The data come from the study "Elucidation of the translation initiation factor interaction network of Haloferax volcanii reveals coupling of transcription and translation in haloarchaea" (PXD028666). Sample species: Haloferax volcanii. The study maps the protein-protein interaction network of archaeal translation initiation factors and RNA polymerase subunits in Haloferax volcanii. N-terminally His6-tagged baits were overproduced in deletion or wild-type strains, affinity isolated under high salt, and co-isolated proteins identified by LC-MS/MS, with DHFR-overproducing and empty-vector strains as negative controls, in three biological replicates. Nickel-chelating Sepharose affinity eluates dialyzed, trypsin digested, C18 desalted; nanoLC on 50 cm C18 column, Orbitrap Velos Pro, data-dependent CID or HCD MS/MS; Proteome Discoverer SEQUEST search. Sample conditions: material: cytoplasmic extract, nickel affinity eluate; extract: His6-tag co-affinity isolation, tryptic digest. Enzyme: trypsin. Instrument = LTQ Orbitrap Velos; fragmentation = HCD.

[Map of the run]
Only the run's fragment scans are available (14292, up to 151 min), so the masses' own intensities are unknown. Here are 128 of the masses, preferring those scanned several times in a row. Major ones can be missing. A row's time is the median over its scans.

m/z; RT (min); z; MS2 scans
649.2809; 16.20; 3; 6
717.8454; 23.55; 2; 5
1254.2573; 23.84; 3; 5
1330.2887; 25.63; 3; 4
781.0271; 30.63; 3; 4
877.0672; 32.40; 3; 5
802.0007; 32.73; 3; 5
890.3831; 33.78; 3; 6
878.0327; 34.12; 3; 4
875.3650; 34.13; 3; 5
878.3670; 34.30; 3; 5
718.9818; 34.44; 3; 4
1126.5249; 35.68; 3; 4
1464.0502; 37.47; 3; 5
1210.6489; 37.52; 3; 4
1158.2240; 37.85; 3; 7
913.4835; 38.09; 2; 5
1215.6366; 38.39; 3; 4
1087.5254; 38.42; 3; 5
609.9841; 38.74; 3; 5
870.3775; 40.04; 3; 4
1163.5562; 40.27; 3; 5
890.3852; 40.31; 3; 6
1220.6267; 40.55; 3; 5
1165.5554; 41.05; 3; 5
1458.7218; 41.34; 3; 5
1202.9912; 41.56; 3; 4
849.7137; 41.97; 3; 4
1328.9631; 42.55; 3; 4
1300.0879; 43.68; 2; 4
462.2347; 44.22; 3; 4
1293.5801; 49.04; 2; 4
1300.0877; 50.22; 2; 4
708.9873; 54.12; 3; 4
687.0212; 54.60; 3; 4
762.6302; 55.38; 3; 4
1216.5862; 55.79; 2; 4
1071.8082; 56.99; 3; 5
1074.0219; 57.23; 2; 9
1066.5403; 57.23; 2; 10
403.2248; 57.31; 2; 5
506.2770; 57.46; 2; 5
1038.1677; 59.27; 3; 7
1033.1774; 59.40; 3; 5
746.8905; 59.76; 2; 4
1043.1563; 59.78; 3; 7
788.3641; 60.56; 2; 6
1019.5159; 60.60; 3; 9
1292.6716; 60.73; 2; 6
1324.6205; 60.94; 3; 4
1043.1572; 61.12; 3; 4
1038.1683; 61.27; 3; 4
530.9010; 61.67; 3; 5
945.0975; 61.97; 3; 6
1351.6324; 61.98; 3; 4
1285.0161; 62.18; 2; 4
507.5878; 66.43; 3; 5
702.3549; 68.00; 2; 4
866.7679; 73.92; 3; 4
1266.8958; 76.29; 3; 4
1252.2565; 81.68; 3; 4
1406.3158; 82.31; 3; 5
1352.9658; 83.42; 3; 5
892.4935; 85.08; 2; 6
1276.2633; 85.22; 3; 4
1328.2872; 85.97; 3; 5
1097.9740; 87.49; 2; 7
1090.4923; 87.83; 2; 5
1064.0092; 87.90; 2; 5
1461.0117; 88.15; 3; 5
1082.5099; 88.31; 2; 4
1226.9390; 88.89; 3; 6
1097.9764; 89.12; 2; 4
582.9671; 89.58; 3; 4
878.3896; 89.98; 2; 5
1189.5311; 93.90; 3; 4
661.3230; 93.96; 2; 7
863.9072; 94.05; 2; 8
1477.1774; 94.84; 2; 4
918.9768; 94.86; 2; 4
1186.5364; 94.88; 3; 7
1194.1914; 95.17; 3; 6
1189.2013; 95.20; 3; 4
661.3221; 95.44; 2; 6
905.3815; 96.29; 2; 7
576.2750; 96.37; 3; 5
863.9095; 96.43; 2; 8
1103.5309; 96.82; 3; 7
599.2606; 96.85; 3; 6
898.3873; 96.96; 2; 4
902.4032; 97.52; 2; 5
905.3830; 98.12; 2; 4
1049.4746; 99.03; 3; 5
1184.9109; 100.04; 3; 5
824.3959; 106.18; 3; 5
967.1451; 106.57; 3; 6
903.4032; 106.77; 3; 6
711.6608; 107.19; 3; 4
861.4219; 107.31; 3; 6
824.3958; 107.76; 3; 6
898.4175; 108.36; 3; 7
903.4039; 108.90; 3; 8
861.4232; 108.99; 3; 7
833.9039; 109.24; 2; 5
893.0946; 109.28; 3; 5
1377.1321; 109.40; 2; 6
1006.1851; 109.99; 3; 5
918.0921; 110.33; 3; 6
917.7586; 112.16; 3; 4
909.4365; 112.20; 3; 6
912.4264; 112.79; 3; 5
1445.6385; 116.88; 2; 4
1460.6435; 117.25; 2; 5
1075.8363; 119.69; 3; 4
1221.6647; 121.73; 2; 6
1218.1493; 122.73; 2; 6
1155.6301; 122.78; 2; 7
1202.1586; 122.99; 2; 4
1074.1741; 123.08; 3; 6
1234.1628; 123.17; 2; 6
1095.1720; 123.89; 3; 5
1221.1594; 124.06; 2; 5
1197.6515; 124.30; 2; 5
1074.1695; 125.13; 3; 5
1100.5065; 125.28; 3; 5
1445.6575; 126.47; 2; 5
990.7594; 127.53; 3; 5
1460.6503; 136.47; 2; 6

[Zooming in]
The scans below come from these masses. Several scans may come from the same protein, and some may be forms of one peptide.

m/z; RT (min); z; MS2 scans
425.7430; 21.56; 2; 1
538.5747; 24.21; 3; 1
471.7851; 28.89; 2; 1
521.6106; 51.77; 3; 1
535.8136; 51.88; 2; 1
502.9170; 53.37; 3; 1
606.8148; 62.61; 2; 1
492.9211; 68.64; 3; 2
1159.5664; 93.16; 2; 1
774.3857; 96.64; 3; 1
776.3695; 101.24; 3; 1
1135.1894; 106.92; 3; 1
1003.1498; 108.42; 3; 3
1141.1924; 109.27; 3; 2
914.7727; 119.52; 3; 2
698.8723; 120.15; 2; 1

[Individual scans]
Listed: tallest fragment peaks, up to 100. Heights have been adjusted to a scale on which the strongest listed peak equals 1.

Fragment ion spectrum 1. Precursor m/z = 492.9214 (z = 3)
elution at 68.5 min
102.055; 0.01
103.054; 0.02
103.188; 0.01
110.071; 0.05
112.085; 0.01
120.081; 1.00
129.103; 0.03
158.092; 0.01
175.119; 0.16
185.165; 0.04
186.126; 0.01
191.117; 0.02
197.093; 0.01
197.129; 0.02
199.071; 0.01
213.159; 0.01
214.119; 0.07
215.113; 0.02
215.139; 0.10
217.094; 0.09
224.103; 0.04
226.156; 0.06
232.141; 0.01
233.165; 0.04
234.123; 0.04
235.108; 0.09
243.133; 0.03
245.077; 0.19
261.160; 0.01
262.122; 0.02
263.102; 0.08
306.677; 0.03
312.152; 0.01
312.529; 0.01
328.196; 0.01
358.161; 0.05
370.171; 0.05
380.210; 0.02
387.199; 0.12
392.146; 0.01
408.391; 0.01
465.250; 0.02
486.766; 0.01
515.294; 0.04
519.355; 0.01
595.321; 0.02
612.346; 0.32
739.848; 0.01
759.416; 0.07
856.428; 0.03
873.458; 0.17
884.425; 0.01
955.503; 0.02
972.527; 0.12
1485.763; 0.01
Marked peaks: y(1) +R = 175.12, y(3) +PD = 387.20, y(4) +K = 515.29, y(5) +P = 612.35, y(5)^2 = 306.68, y(6) +F = 759.42, y(6)^2 = 380.21, y(7) +N = 873.46, y(8) +V = 972.53, y(8)^2 = 486.77, b(2) +FD = 263.10, b(3) +E = 392.15, y(1)-NH3 = 158.09, y(3)-NH3 = 370.17, y(5)-NH3 = 595.32, y(7)-NH3 = 856.43, y(8)-NH3 = 955.50, a(2) = 235.11, internal-IV-CO = 185.17, internal-IV = 213.16, internal-VN = 214.12, internal-EI-CO = 215.14, internal-PK = 226.16, internal-EI = 243.13, internal-DE = 245.08, internal-DEI = 358.16, Imm-E = 102.06, Imm-R-NH3 = 112.09, Imm-F = 120.08
Assignment: FDEIVNFPKPDR
Confidence: confident, 99%

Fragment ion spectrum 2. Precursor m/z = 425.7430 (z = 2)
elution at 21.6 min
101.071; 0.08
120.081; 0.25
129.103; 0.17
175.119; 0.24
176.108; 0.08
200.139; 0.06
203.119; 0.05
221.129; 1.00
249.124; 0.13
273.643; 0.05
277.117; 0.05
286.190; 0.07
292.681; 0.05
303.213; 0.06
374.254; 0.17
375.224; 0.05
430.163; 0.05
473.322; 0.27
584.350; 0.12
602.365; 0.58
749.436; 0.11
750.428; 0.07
Marked peaks: y(1) +R = 175.12, y(2) +K = 303.21, y(3) +A = 374.25, y(4) +V = 473.32, y(5) +E = 602.37, y(6) +F = 749.44, y(6)^2 = 375.22, b(2) +TF = 249.12, y(2)-NH3 = 286.19, y(5)-H2O = 584.35, y(5)-H2O^2 = 292.68, a(2) = 221.13, internal-AK = 200.14, Imm-F = 120.08
Assignment: TFEVAKR
Confidence: confident, 99%

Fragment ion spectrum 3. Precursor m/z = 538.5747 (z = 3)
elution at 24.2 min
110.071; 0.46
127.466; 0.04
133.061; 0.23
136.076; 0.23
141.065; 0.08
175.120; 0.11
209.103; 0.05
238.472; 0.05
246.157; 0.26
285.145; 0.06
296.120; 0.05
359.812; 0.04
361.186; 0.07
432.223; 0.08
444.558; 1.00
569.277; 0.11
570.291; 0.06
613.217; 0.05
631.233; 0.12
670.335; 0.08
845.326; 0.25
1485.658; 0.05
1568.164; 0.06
Marked peaks: y(1) +R = 175.12, y(2) +A = 246.16, y(3) +D = 361.19, y(4) +A = 432.22, y(5) +H = 569.28, y(5)^2 = 285.15, y(6) +T = 670.34, b(5) = 631.23, b(7) +VD = 845.33, b(5)-H2O = 613.22, internal-HA = 209.10, Imm-H = 110.07
Assignment: EDRDDVDVTHADAR
Confidence: confident, 99%

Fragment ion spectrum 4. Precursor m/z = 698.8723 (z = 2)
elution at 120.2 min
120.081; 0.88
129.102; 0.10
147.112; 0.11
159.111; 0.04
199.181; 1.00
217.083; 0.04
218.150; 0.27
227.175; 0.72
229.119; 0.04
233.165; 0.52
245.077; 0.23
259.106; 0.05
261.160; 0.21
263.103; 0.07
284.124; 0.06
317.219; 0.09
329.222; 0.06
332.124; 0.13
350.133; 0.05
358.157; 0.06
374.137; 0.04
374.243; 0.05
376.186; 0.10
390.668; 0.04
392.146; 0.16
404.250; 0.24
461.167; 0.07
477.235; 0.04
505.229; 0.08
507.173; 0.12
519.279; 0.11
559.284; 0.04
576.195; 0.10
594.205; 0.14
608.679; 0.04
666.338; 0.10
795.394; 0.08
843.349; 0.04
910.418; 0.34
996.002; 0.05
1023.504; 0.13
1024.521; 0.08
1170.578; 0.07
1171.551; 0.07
Marked peaks: y(1) +K = 147.11, y(2) +A = 218.15, y(3) +V = 317.22, y(4) +S = 404.25, y(5) +D = 519.28, y(6) +F = 666.34, y(7) +E = 795.39, y(8) +D = 910.42, y(9) +I = 1023.50, y(10) +F = 1170.58, b(2) +IL = 227.18, b(3) +F = 374.24, y(1)-H2O = 129.10, a(2) = 199.18, internal-DE-CO = 217.08, internal-ID = 229.12, internal-LF-CO = 233.17, internal-DE = 245.08, internal-LF = 261.16, internal-FD = 263.10, internal-FDS-H2O = 332.12, internal-FDS = 350.13, internal-DEF-H2O = 374.14, internal-FID = 376.19, internal-DEF = 392.15, internal-FIDE = 505.23, internal-DEFD = 507.17, Imm-F = 120.08
Assignment: ILFIDEFDSVAK
Confidence: confident, 99%

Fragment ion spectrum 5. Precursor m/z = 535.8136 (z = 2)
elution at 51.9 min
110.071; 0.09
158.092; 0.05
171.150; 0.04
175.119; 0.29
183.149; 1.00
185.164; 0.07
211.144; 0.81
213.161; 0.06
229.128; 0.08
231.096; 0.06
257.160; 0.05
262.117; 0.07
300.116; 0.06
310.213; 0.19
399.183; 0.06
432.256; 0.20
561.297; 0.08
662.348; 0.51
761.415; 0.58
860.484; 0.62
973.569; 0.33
Marked peaks: y(1) +R = 175.12, y(4) +SVA = 432.26, y(5) +E = 561.30, y(6) +T = 662.35, y(7) +V = 761.42, y(8) +V = 860.48, y(9) +L = 973.57, b(2) +PL = 211.14, b(3) +V = 310.21, y(1)-NH3 = 158.09, y(2)-NH3 = 229.13, a(2) = 183.15, internal-LV-CO = 185.16, internal-LV = 213.16, internal-TE = 231.10
Assignment: PLVVTESVAR
Confidence: confident, 99%

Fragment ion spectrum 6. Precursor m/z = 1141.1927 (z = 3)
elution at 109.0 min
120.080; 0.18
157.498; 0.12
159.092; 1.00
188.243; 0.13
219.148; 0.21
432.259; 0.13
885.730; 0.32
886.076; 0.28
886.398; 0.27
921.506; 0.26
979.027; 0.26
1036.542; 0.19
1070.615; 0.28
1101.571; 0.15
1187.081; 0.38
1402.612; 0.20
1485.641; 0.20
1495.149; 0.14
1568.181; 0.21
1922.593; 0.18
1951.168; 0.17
Marked peaks: y(4) = 432.26, y(10) = 1070.62, y(18)^2 = 921.51, y(19)^2 +D = 979.03, y(20)^2 +D = 1036.54, y(23)^2 +GDE = 1187.08, y(29)^2 = 1495.15, a(2) = 219.15, Imm-F = 120.08, Imm-W = 159.09
Assignment: VFWADAEDDGDEDDSSAAGIERPLVVTESVAR
Confidence: tentative, 60%
Other possibilities: other (tentative, 40%)

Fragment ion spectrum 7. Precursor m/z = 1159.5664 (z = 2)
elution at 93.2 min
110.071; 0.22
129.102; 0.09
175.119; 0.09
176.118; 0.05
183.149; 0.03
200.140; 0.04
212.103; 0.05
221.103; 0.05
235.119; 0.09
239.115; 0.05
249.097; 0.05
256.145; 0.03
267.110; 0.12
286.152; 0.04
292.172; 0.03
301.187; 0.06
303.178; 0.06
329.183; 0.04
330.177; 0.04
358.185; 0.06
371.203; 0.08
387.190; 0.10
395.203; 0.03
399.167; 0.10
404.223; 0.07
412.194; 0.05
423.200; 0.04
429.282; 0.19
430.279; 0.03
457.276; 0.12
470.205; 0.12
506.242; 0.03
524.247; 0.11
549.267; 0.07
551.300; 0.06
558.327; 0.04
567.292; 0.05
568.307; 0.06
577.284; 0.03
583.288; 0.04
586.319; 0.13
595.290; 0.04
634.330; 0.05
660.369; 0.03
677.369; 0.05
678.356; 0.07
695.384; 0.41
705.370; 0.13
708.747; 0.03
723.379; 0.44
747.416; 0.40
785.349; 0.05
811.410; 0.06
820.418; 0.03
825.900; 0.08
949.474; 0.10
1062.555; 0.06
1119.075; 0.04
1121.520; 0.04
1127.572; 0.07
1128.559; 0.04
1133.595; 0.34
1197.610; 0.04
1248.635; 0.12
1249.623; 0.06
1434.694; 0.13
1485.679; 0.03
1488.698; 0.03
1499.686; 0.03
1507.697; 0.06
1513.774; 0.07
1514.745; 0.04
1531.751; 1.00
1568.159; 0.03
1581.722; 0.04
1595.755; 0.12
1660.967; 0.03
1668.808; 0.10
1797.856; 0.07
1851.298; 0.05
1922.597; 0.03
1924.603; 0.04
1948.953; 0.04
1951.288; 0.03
Marked peaks: y(1) +R = 175.12, y(2) +Q = 303.18, y(3) +T = 404.22, y(4) +F = 551.30, y(6) +LM[+15.9949] = 811.41, y(10) = 1197.61, y(13) +PWD = 1595.76, b(2) +KA = 200.14, b(3) +T = 301.19, b(5) +GV = 457.28, b(6) +E = 586.32, b(7) +H = 723.38, b(14) = 1507.70, y(2)-NH3 = 286.15, y(5)-CH4SO = 634.33, y(6)-CH4SO = 747.42, y(8)-CH4SO = 949.47, y(9)-CH4SO = 1062.56, y(10)-CH4SO = 1133.60, y(12)-CH4SO = 1434.69, y(13)-CH4SO = 1531.75, y(14)-CH4SO = 1668.81, y(15)-CH4SO = 1797.86, b(6)-H2O = 568.31, b(7)-H2O = 705.37, a(5) = 429.28, a(6) = 558.33, a(7) = 695.38, prec-CH4SO^2 = 1127.57, internal-ATGV = 329.18, internal-TGVE = 387.19, internal-PWD = 399.17, internal-GVEH = 423.20, internal-PWDA = 470.21, internal-PWDAI = 583.29, Imm-H = 110.07
Assignment: KATGVEHPWDAISDLM[+15.9949]FTQR
Confidence: confident, 99%

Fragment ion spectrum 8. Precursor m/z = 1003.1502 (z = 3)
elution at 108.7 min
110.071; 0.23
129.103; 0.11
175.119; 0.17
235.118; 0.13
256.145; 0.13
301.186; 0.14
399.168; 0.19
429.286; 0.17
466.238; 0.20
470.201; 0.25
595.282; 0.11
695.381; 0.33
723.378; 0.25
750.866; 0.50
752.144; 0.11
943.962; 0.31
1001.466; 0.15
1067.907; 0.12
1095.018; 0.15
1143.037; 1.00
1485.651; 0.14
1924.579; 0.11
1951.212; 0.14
Against scan 7, the neutral mass is about 689.31 Da heavier. Recurring here: scan 7's b(3), b(7) and y(1).
Marked peaks: y(1) +R = 175.12, y(4) +FSG = 466.24, y(5) +E = 595.28, y(12)^2 = 750.87, y(16)^2 = 943.96, y(17)^2 +D = 1001.47, y(19)^2 +PW = 1143.04, b(3) +KAT = 301.19, b(7) = 723.38, a(7) = 695.38, internal-HP = 235.12, internal-PWD = 399.17, internal-PWDA = 470.20, Imm-H = 110.07
Assignment: KATGVEHPWDAISDLMFTQREEFSGR
Confidence: fairly confident, 90%

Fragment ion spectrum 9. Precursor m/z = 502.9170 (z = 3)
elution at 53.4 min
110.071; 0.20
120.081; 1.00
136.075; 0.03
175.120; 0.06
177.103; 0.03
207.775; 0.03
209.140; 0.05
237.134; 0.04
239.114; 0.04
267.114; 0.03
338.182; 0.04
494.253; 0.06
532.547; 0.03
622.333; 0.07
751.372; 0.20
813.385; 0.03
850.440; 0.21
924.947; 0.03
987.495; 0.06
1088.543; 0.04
Marked peaks: y(1) +R = 175.12, y(5) = 622.33, y(6) +E = 751.37, y(7) +V = 850.44, y(8) +H = 987.50, y(8)^2 = 494.25, y(9) +T = 1088.54, a(2) = 177.10, internal-HV-CO = 209.14, internal-HV = 237.13, internal-TH = 239.11, internal-VTH = 338.18, Imm-H = 110.07, Imm-F = 120.08, Imm-Y = 136.08
Assignment: FGDVTHVEANYVR
Confidence: confident, 98%

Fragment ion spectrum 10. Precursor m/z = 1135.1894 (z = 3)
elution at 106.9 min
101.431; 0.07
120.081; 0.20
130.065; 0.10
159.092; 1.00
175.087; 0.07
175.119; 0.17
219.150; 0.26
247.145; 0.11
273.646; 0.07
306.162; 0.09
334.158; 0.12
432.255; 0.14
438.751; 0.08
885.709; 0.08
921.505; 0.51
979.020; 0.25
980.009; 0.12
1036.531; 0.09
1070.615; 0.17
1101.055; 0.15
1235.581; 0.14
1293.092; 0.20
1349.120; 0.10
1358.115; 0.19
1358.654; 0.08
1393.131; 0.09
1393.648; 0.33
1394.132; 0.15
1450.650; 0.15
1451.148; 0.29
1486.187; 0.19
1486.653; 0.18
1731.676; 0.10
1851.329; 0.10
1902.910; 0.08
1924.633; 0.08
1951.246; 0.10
Marked peaks: y(1) +R = 175.12, y(4) +SVA = 432.26, y(10) = 1070.62, y(18)^2 = 921.51, y(19)^2 +D = 979.02, y(20)^2 +D = 1036.53, y(21)^2 +E = 1101.06, y(24)^2 +D[-18.0106]GD = 1235.58, y(25)^2 +D = 1293.09, y(27)^2 +AE = 1393.13, y(28)^2 +D = 1450.65, y(29)^2 +A = 1486.19, b(2) +VF = 247.15, b(28)^2 = 1486.65, y(26)-NH3^2 = 1349.12, a(2) = 219.15, Imm-F = 120.08, Imm-W = 159.09, y(28)^2 13C = 1451.15
Assignment: VFWADAEDD[-18.0106]GDEDDSSAAGIERPLVVTESVAR
Confidence: doubtful, 20%
Other possibilities: VFWADAEDDGD[-18.0106]EDDSSAAGIERPLVVTESVAR (doubtful, 20%); other (tentative, 60%)
Same sequence; the site is what is uncertain.

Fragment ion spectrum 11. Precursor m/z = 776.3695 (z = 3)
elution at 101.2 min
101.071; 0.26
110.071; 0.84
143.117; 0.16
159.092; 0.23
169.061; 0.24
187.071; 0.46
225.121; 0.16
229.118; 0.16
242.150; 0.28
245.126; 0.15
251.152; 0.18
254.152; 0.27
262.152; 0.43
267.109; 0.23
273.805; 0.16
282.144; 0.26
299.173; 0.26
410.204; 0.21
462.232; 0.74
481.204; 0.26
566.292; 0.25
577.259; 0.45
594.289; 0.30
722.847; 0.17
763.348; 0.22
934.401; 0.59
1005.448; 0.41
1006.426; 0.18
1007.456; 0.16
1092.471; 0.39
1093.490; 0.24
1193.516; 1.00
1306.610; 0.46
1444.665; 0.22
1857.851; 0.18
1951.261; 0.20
Marked peaks: y(2) +SR = 262.15, y(4) +AE = 462.23, y(5) +D = 577.26, y(6) +W = 763.35, y(8) +GN = 934.40, y(9) +A = 1005.45, y(10) +S = 1092.47, y(11) +T = 1193.52, y(12) +L = 1306.61, b(2) +EG = 187.07, y(2)-NH3 = 245.13, b(2)-H2O = 169.06, b(3)-H2O = 282.14, b(4)-H2O = 410.20, internal-LD = 229.12, internal-LQ = 242.15, internal-HL = 251.15, internal-EH = 267.11, internal-GLQ = 299.17, internal-DVEH = 481.20, Imm-Q = 101.07, Imm-H = 110.07, Imm-W = 159.09
Assignment: EGLQLDVEHLTSAGNWDAESR
Confidence: confident, 99%

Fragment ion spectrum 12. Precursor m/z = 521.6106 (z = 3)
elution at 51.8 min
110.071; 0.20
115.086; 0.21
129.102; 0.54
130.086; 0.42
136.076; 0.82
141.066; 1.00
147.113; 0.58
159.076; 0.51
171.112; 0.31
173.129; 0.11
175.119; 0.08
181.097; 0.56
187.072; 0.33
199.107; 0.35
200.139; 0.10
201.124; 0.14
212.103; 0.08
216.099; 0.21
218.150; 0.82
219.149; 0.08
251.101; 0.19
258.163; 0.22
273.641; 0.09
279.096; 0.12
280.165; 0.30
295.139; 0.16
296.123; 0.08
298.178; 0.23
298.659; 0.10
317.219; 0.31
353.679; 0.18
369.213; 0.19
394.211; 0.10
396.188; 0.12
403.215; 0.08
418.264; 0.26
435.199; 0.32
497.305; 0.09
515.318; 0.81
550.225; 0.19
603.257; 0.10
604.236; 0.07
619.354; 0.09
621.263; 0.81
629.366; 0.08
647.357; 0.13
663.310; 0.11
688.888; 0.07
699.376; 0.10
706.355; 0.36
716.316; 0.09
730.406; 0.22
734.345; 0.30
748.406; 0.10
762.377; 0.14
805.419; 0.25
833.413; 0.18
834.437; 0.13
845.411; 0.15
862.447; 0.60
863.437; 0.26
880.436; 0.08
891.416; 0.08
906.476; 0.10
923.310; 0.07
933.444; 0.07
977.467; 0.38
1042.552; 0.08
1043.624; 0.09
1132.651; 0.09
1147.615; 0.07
Marked peaks: y(1) +K = 147.11, y(2) +A = 218.15, y(3) +V = 317.22, y(4) +T = 418.26, y(5) +P = 515.32, y(5)^2 = 258.16, y(6) +N = 629.37, y(7) +T = 730.41, y(12)^2 = 688.89, b(2) +AD = 187.07, b(5) +YDR = 621.26, b(6) +L = 734.35, b(7) +V = 833.41, y(1)-H2O = 129.10, y(1)-NH3 = 130.09, y(2)-H2O = 200.14, y(2)-NH3 = 201.12, y(5)-H2O = 497.31, b(5)-H2O = 603.26, b(5)-NH3 = 604.24, a(2) = 159.08, a(6) = 706.36, a(7) = 805.42, internal-VA = 171.11, internal-PT-H2O = 181.10, internal-PT = 199.11, internal-NP = 212.10, internal-TN = 216.10, internal-DY-CO = 251.10, internal-DY = 279.10, internal-PTV-H2O = 280.17, internal-PTV = 298.18, internal-PTVA = 369.21, internal-YDR = 435.20, internal-DYDR = 550.23, Imm-Y = 136.08
Assignment: ADYDRLVTNPTVAK
Confidence: confident, 99%

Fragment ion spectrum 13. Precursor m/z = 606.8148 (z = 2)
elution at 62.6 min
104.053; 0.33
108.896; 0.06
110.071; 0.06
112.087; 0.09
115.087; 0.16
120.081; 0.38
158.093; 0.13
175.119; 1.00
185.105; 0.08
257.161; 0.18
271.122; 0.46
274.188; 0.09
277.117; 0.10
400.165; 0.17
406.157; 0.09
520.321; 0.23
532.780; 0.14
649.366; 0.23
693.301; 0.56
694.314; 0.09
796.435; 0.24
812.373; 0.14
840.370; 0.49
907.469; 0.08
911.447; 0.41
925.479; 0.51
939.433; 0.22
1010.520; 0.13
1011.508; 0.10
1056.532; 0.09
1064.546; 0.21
Marked peaks: y(1) +R = 175.12, y(2) +V = 274.19, y(4) +FV = 520.32, y(5) +E = 649.37, y(6) +F = 796.44, y(7) +E = 925.48, b(5) = 693.30, b(6) +F = 840.37, b(7) +V = 939.43, y(1)-NH3 = 158.09, y(2)-NH3 = 257.16, y(7)-H2O = 907.47, y(8)-NH3 = 1064.55, y(8)-NH3^2 = 532.78, b(2)-NH3 = 271.12, b(3)-NH3 = 400.17, a(6) = 812.37, a(7) = 911.45, internal-EF = 277.12, internal-EFE = 406.16, Imm-M = 104.05, Imm-R-NH3 = 112.09, Imm-F = 120.08
Assignment: MREFEFVVR
Confidence: confident, 99%

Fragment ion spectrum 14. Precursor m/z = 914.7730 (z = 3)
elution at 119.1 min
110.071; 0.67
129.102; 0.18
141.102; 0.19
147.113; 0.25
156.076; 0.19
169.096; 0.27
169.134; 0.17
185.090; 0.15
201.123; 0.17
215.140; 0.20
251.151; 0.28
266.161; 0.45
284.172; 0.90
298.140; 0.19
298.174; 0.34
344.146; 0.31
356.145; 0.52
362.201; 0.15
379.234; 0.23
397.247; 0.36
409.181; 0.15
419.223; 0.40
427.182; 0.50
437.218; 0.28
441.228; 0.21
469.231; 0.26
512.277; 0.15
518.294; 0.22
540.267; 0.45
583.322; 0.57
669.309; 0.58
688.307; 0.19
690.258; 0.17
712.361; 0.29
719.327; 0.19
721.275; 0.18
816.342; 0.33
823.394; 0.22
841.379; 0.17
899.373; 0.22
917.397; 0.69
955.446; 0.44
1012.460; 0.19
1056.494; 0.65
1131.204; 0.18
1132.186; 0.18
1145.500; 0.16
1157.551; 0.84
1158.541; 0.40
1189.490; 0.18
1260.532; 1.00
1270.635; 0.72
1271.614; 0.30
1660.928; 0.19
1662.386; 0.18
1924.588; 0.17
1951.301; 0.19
Marked peaks: y(1) +K = 147.11, y(2) +H = 284.17, y(5) +GEI = 583.32, y(6) +E = 712.36, y(8) +DQ = 955.45, y(9) +T = 1056.49, y(10) +T = 1157.55, y(11) +L = 1270.64, b(2) +AP = 169.10, b(3) +E = 298.14, b(4) +E = 427.18, b(5) +I = 540.27, b(6) +E = 669.31, b(7) +M[+15.9949] = 816.34, b(8) +T = 917.40, b(10) +LD = 1145.50, b(11) +D = 1260.53, y(1)-H2O = 129.10, y(2)-H2O = 266.16, y(7)-NH3 = 823.39, b(8)-H2O = 899.37, b(9)-H2O = 1012.46, a(2) = 141.10, internal-TL = 215.14, internal-IH = 251.15, internal-LDD = 344.15, internal-PEE = 356.15, internal-PEEI = 469.23, Imm-H = 110.07
Assignment: APEEIEM[+15.9949]TLDDLVLTTDQEGEIHK
Confidence: leaning, 70%
Other possibilities: PAEEIEM[+15.9949]TLDDLVLTTDQEGEIHK (doubtful, 30%)
Two adjacent residues could be the other way round.

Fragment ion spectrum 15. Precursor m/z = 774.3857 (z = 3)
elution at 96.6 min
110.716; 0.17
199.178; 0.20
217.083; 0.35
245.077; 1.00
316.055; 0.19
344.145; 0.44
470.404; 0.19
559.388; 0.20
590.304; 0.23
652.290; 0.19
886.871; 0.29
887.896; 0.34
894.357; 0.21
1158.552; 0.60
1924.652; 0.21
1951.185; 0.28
Marked peaks: y(5) = 590.30, y(10) = 1158.55, b(2) +DE = 245.08, b(3) +V = 344.15, a(2) = 217.08
Assignment: DEVILIGATNHPDQLDSAAWR
Confidence: tentative, 60%
Other possibilities: other (tentative, 40%)

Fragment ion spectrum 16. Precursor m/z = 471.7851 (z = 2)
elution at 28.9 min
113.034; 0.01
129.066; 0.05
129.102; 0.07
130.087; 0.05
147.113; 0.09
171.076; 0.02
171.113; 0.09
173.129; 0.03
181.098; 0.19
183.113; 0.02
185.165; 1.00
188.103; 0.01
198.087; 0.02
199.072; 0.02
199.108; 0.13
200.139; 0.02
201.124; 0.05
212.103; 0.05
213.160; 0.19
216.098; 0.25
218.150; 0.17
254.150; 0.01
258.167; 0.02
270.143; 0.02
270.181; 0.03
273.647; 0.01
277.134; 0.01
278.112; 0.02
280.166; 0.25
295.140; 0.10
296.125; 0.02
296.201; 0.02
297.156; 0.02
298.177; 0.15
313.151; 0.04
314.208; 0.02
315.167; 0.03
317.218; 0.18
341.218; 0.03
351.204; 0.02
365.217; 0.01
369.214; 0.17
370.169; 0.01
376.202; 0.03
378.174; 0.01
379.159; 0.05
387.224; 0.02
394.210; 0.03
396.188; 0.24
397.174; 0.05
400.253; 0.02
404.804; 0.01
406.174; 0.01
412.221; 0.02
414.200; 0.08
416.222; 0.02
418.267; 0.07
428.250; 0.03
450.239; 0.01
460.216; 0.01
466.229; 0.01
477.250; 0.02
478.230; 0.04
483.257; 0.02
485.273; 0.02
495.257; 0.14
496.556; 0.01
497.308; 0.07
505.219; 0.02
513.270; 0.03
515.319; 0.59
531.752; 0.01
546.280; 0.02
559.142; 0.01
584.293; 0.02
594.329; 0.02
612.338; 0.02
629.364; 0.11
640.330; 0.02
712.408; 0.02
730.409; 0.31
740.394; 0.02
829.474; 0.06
Compared with scan 12, the neutral mass is about 620.25 Da lighter. Shared peaks include scan 12's y(1), y(2), y(3), y(4), y(5), y(5)^2, y(6) and y(7). Shifted by that mass: that scan's b(7) to 213.16 (b(2) here).
Marked peaks: y(1) +K = 147.11, y(2) +A = 218.15, y(3) +V = 317.22, y(4) +T = 418.27, y(5) +P = 515.32, y(5)^2 = 258.17, y(6) +N = 629.36, y(7) +T = 730.41, y(8) +V = 829.47, b(2) +LV = 213.16, b(3) +T = 314.21, b(4) +N = 428.25, y(1)-H2O = 129.10, y(1)-NH3 = 130.09, y(2)-H2O = 200.14, y(2)-NH3 = 201.12, y(4)-H2O = 400.25, y(5)-H2O = 497.31, y(6)-NH3 = 612.34, b(3)-H2O = 296.20, a(2) = 185.17, internal-VA = 171.11, internal-PT-H2O = 181.10, internal-TN-CO = 188.10, internal-TN-H2O = 198.09, internal-PT = 199.11, internal-NP = 212.10, internal-TN = 216.10, internal-PTV-H2O = 280.17, internal-TNP-H2O = 295.14, internal-VTN-H2O = 297.16, internal-PTV = 298.18, internal-TNP = 313.15, internal-VTN = 315.17, internal-PTVA = 369.21, internal-VTNP = 412.22, internal-TNPT = 414.20
Assignment: LVTNPTVAK
Confidence: confident, 99%

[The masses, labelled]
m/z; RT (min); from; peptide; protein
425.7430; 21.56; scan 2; TFEVAKR; ATP-binding protein (A0A8T5CEP5)
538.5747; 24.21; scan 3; EDRDDVDVTHADAR; ATP-binding protein (A0A8T5CEP5)
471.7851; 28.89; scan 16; LVTNPTVAK; ATP-binding protein (A0A8T5CEP5)
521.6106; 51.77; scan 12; ADYDRLVTNPTVAK; ATP-binding protein (A0A8T5CEP5)
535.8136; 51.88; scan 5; PLVVTESVAR; ATP-binding protein (A0A8T5CEP5)
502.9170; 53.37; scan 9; FGDVTHVEANYVR; Gfo/Idh/MocA family oxidoreductase (A0A8T5C8S1)
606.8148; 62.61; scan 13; MREFEFVVR; Helix-turn-helix domain-containing protein (A0A8T5C8S0)
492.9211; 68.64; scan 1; FDEIVNFPKPDR; ATP-binding protein (A0A8T5CEP5)
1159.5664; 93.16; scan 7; KATGVEHPWDAISDLM[+15.9949]FTQR; ATP-binding protein (A0A8T5CEP5)
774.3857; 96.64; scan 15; DEVILIGATNHPDQLDSAAWR (uncertain); ATP-binding protein (A0A8T5CEP5), if the peptide is right
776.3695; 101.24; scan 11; EGLQLDVEHLTSAGNWDAESR; Helix-turn-helix domain-containing protein (A0A8T5C8S0)
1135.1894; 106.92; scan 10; VFWADAEDD[-18.0106]GDEDDSSAAGIERPLVVTESVAR (only a guess); ATP-binding protein (A0A8T5CEP5), if the peptide is right
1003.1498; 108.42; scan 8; KATGVEHPWDAISDLMFTQREEFSGR; ATP-binding protein (A0A8T5CEP5)
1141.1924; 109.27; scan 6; VFWADAEDDGDEDDSSAAGIERPLVVTESVAR (uncertain); ATP-binding protein (A0A8T5CEP5), if the peptide is right
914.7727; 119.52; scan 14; APEEIEM[+15.9949]TLDDLVLTTDQEGEIHK (uncertain); ATP-binding protein (A0A8T5CEP5), if the peptide is right
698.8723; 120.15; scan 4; ILFIDEFDSVAK; ATP-binding protein (A0A8T5CEP5)

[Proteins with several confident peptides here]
- Scans 1, 2, 3, 4, 5, 7, 8, 12 and 16: 9 peptides of ATP-binding protein (JK351_12610, A0A8T5CEP5). These scans cover residues 58-93, 110-123, 126-139, 269-275, 280-291 and 342-353 of its 474 residues. Scans 6, 10, 14 and 15 may belong here too.
- Scans 11 and 13: 2 peptides of Helix-turn-helix domain-containing protein (JK351_18535, A0A8T5C8S0). These scans cover residues 1-9 and 155-175 of its 239 residues.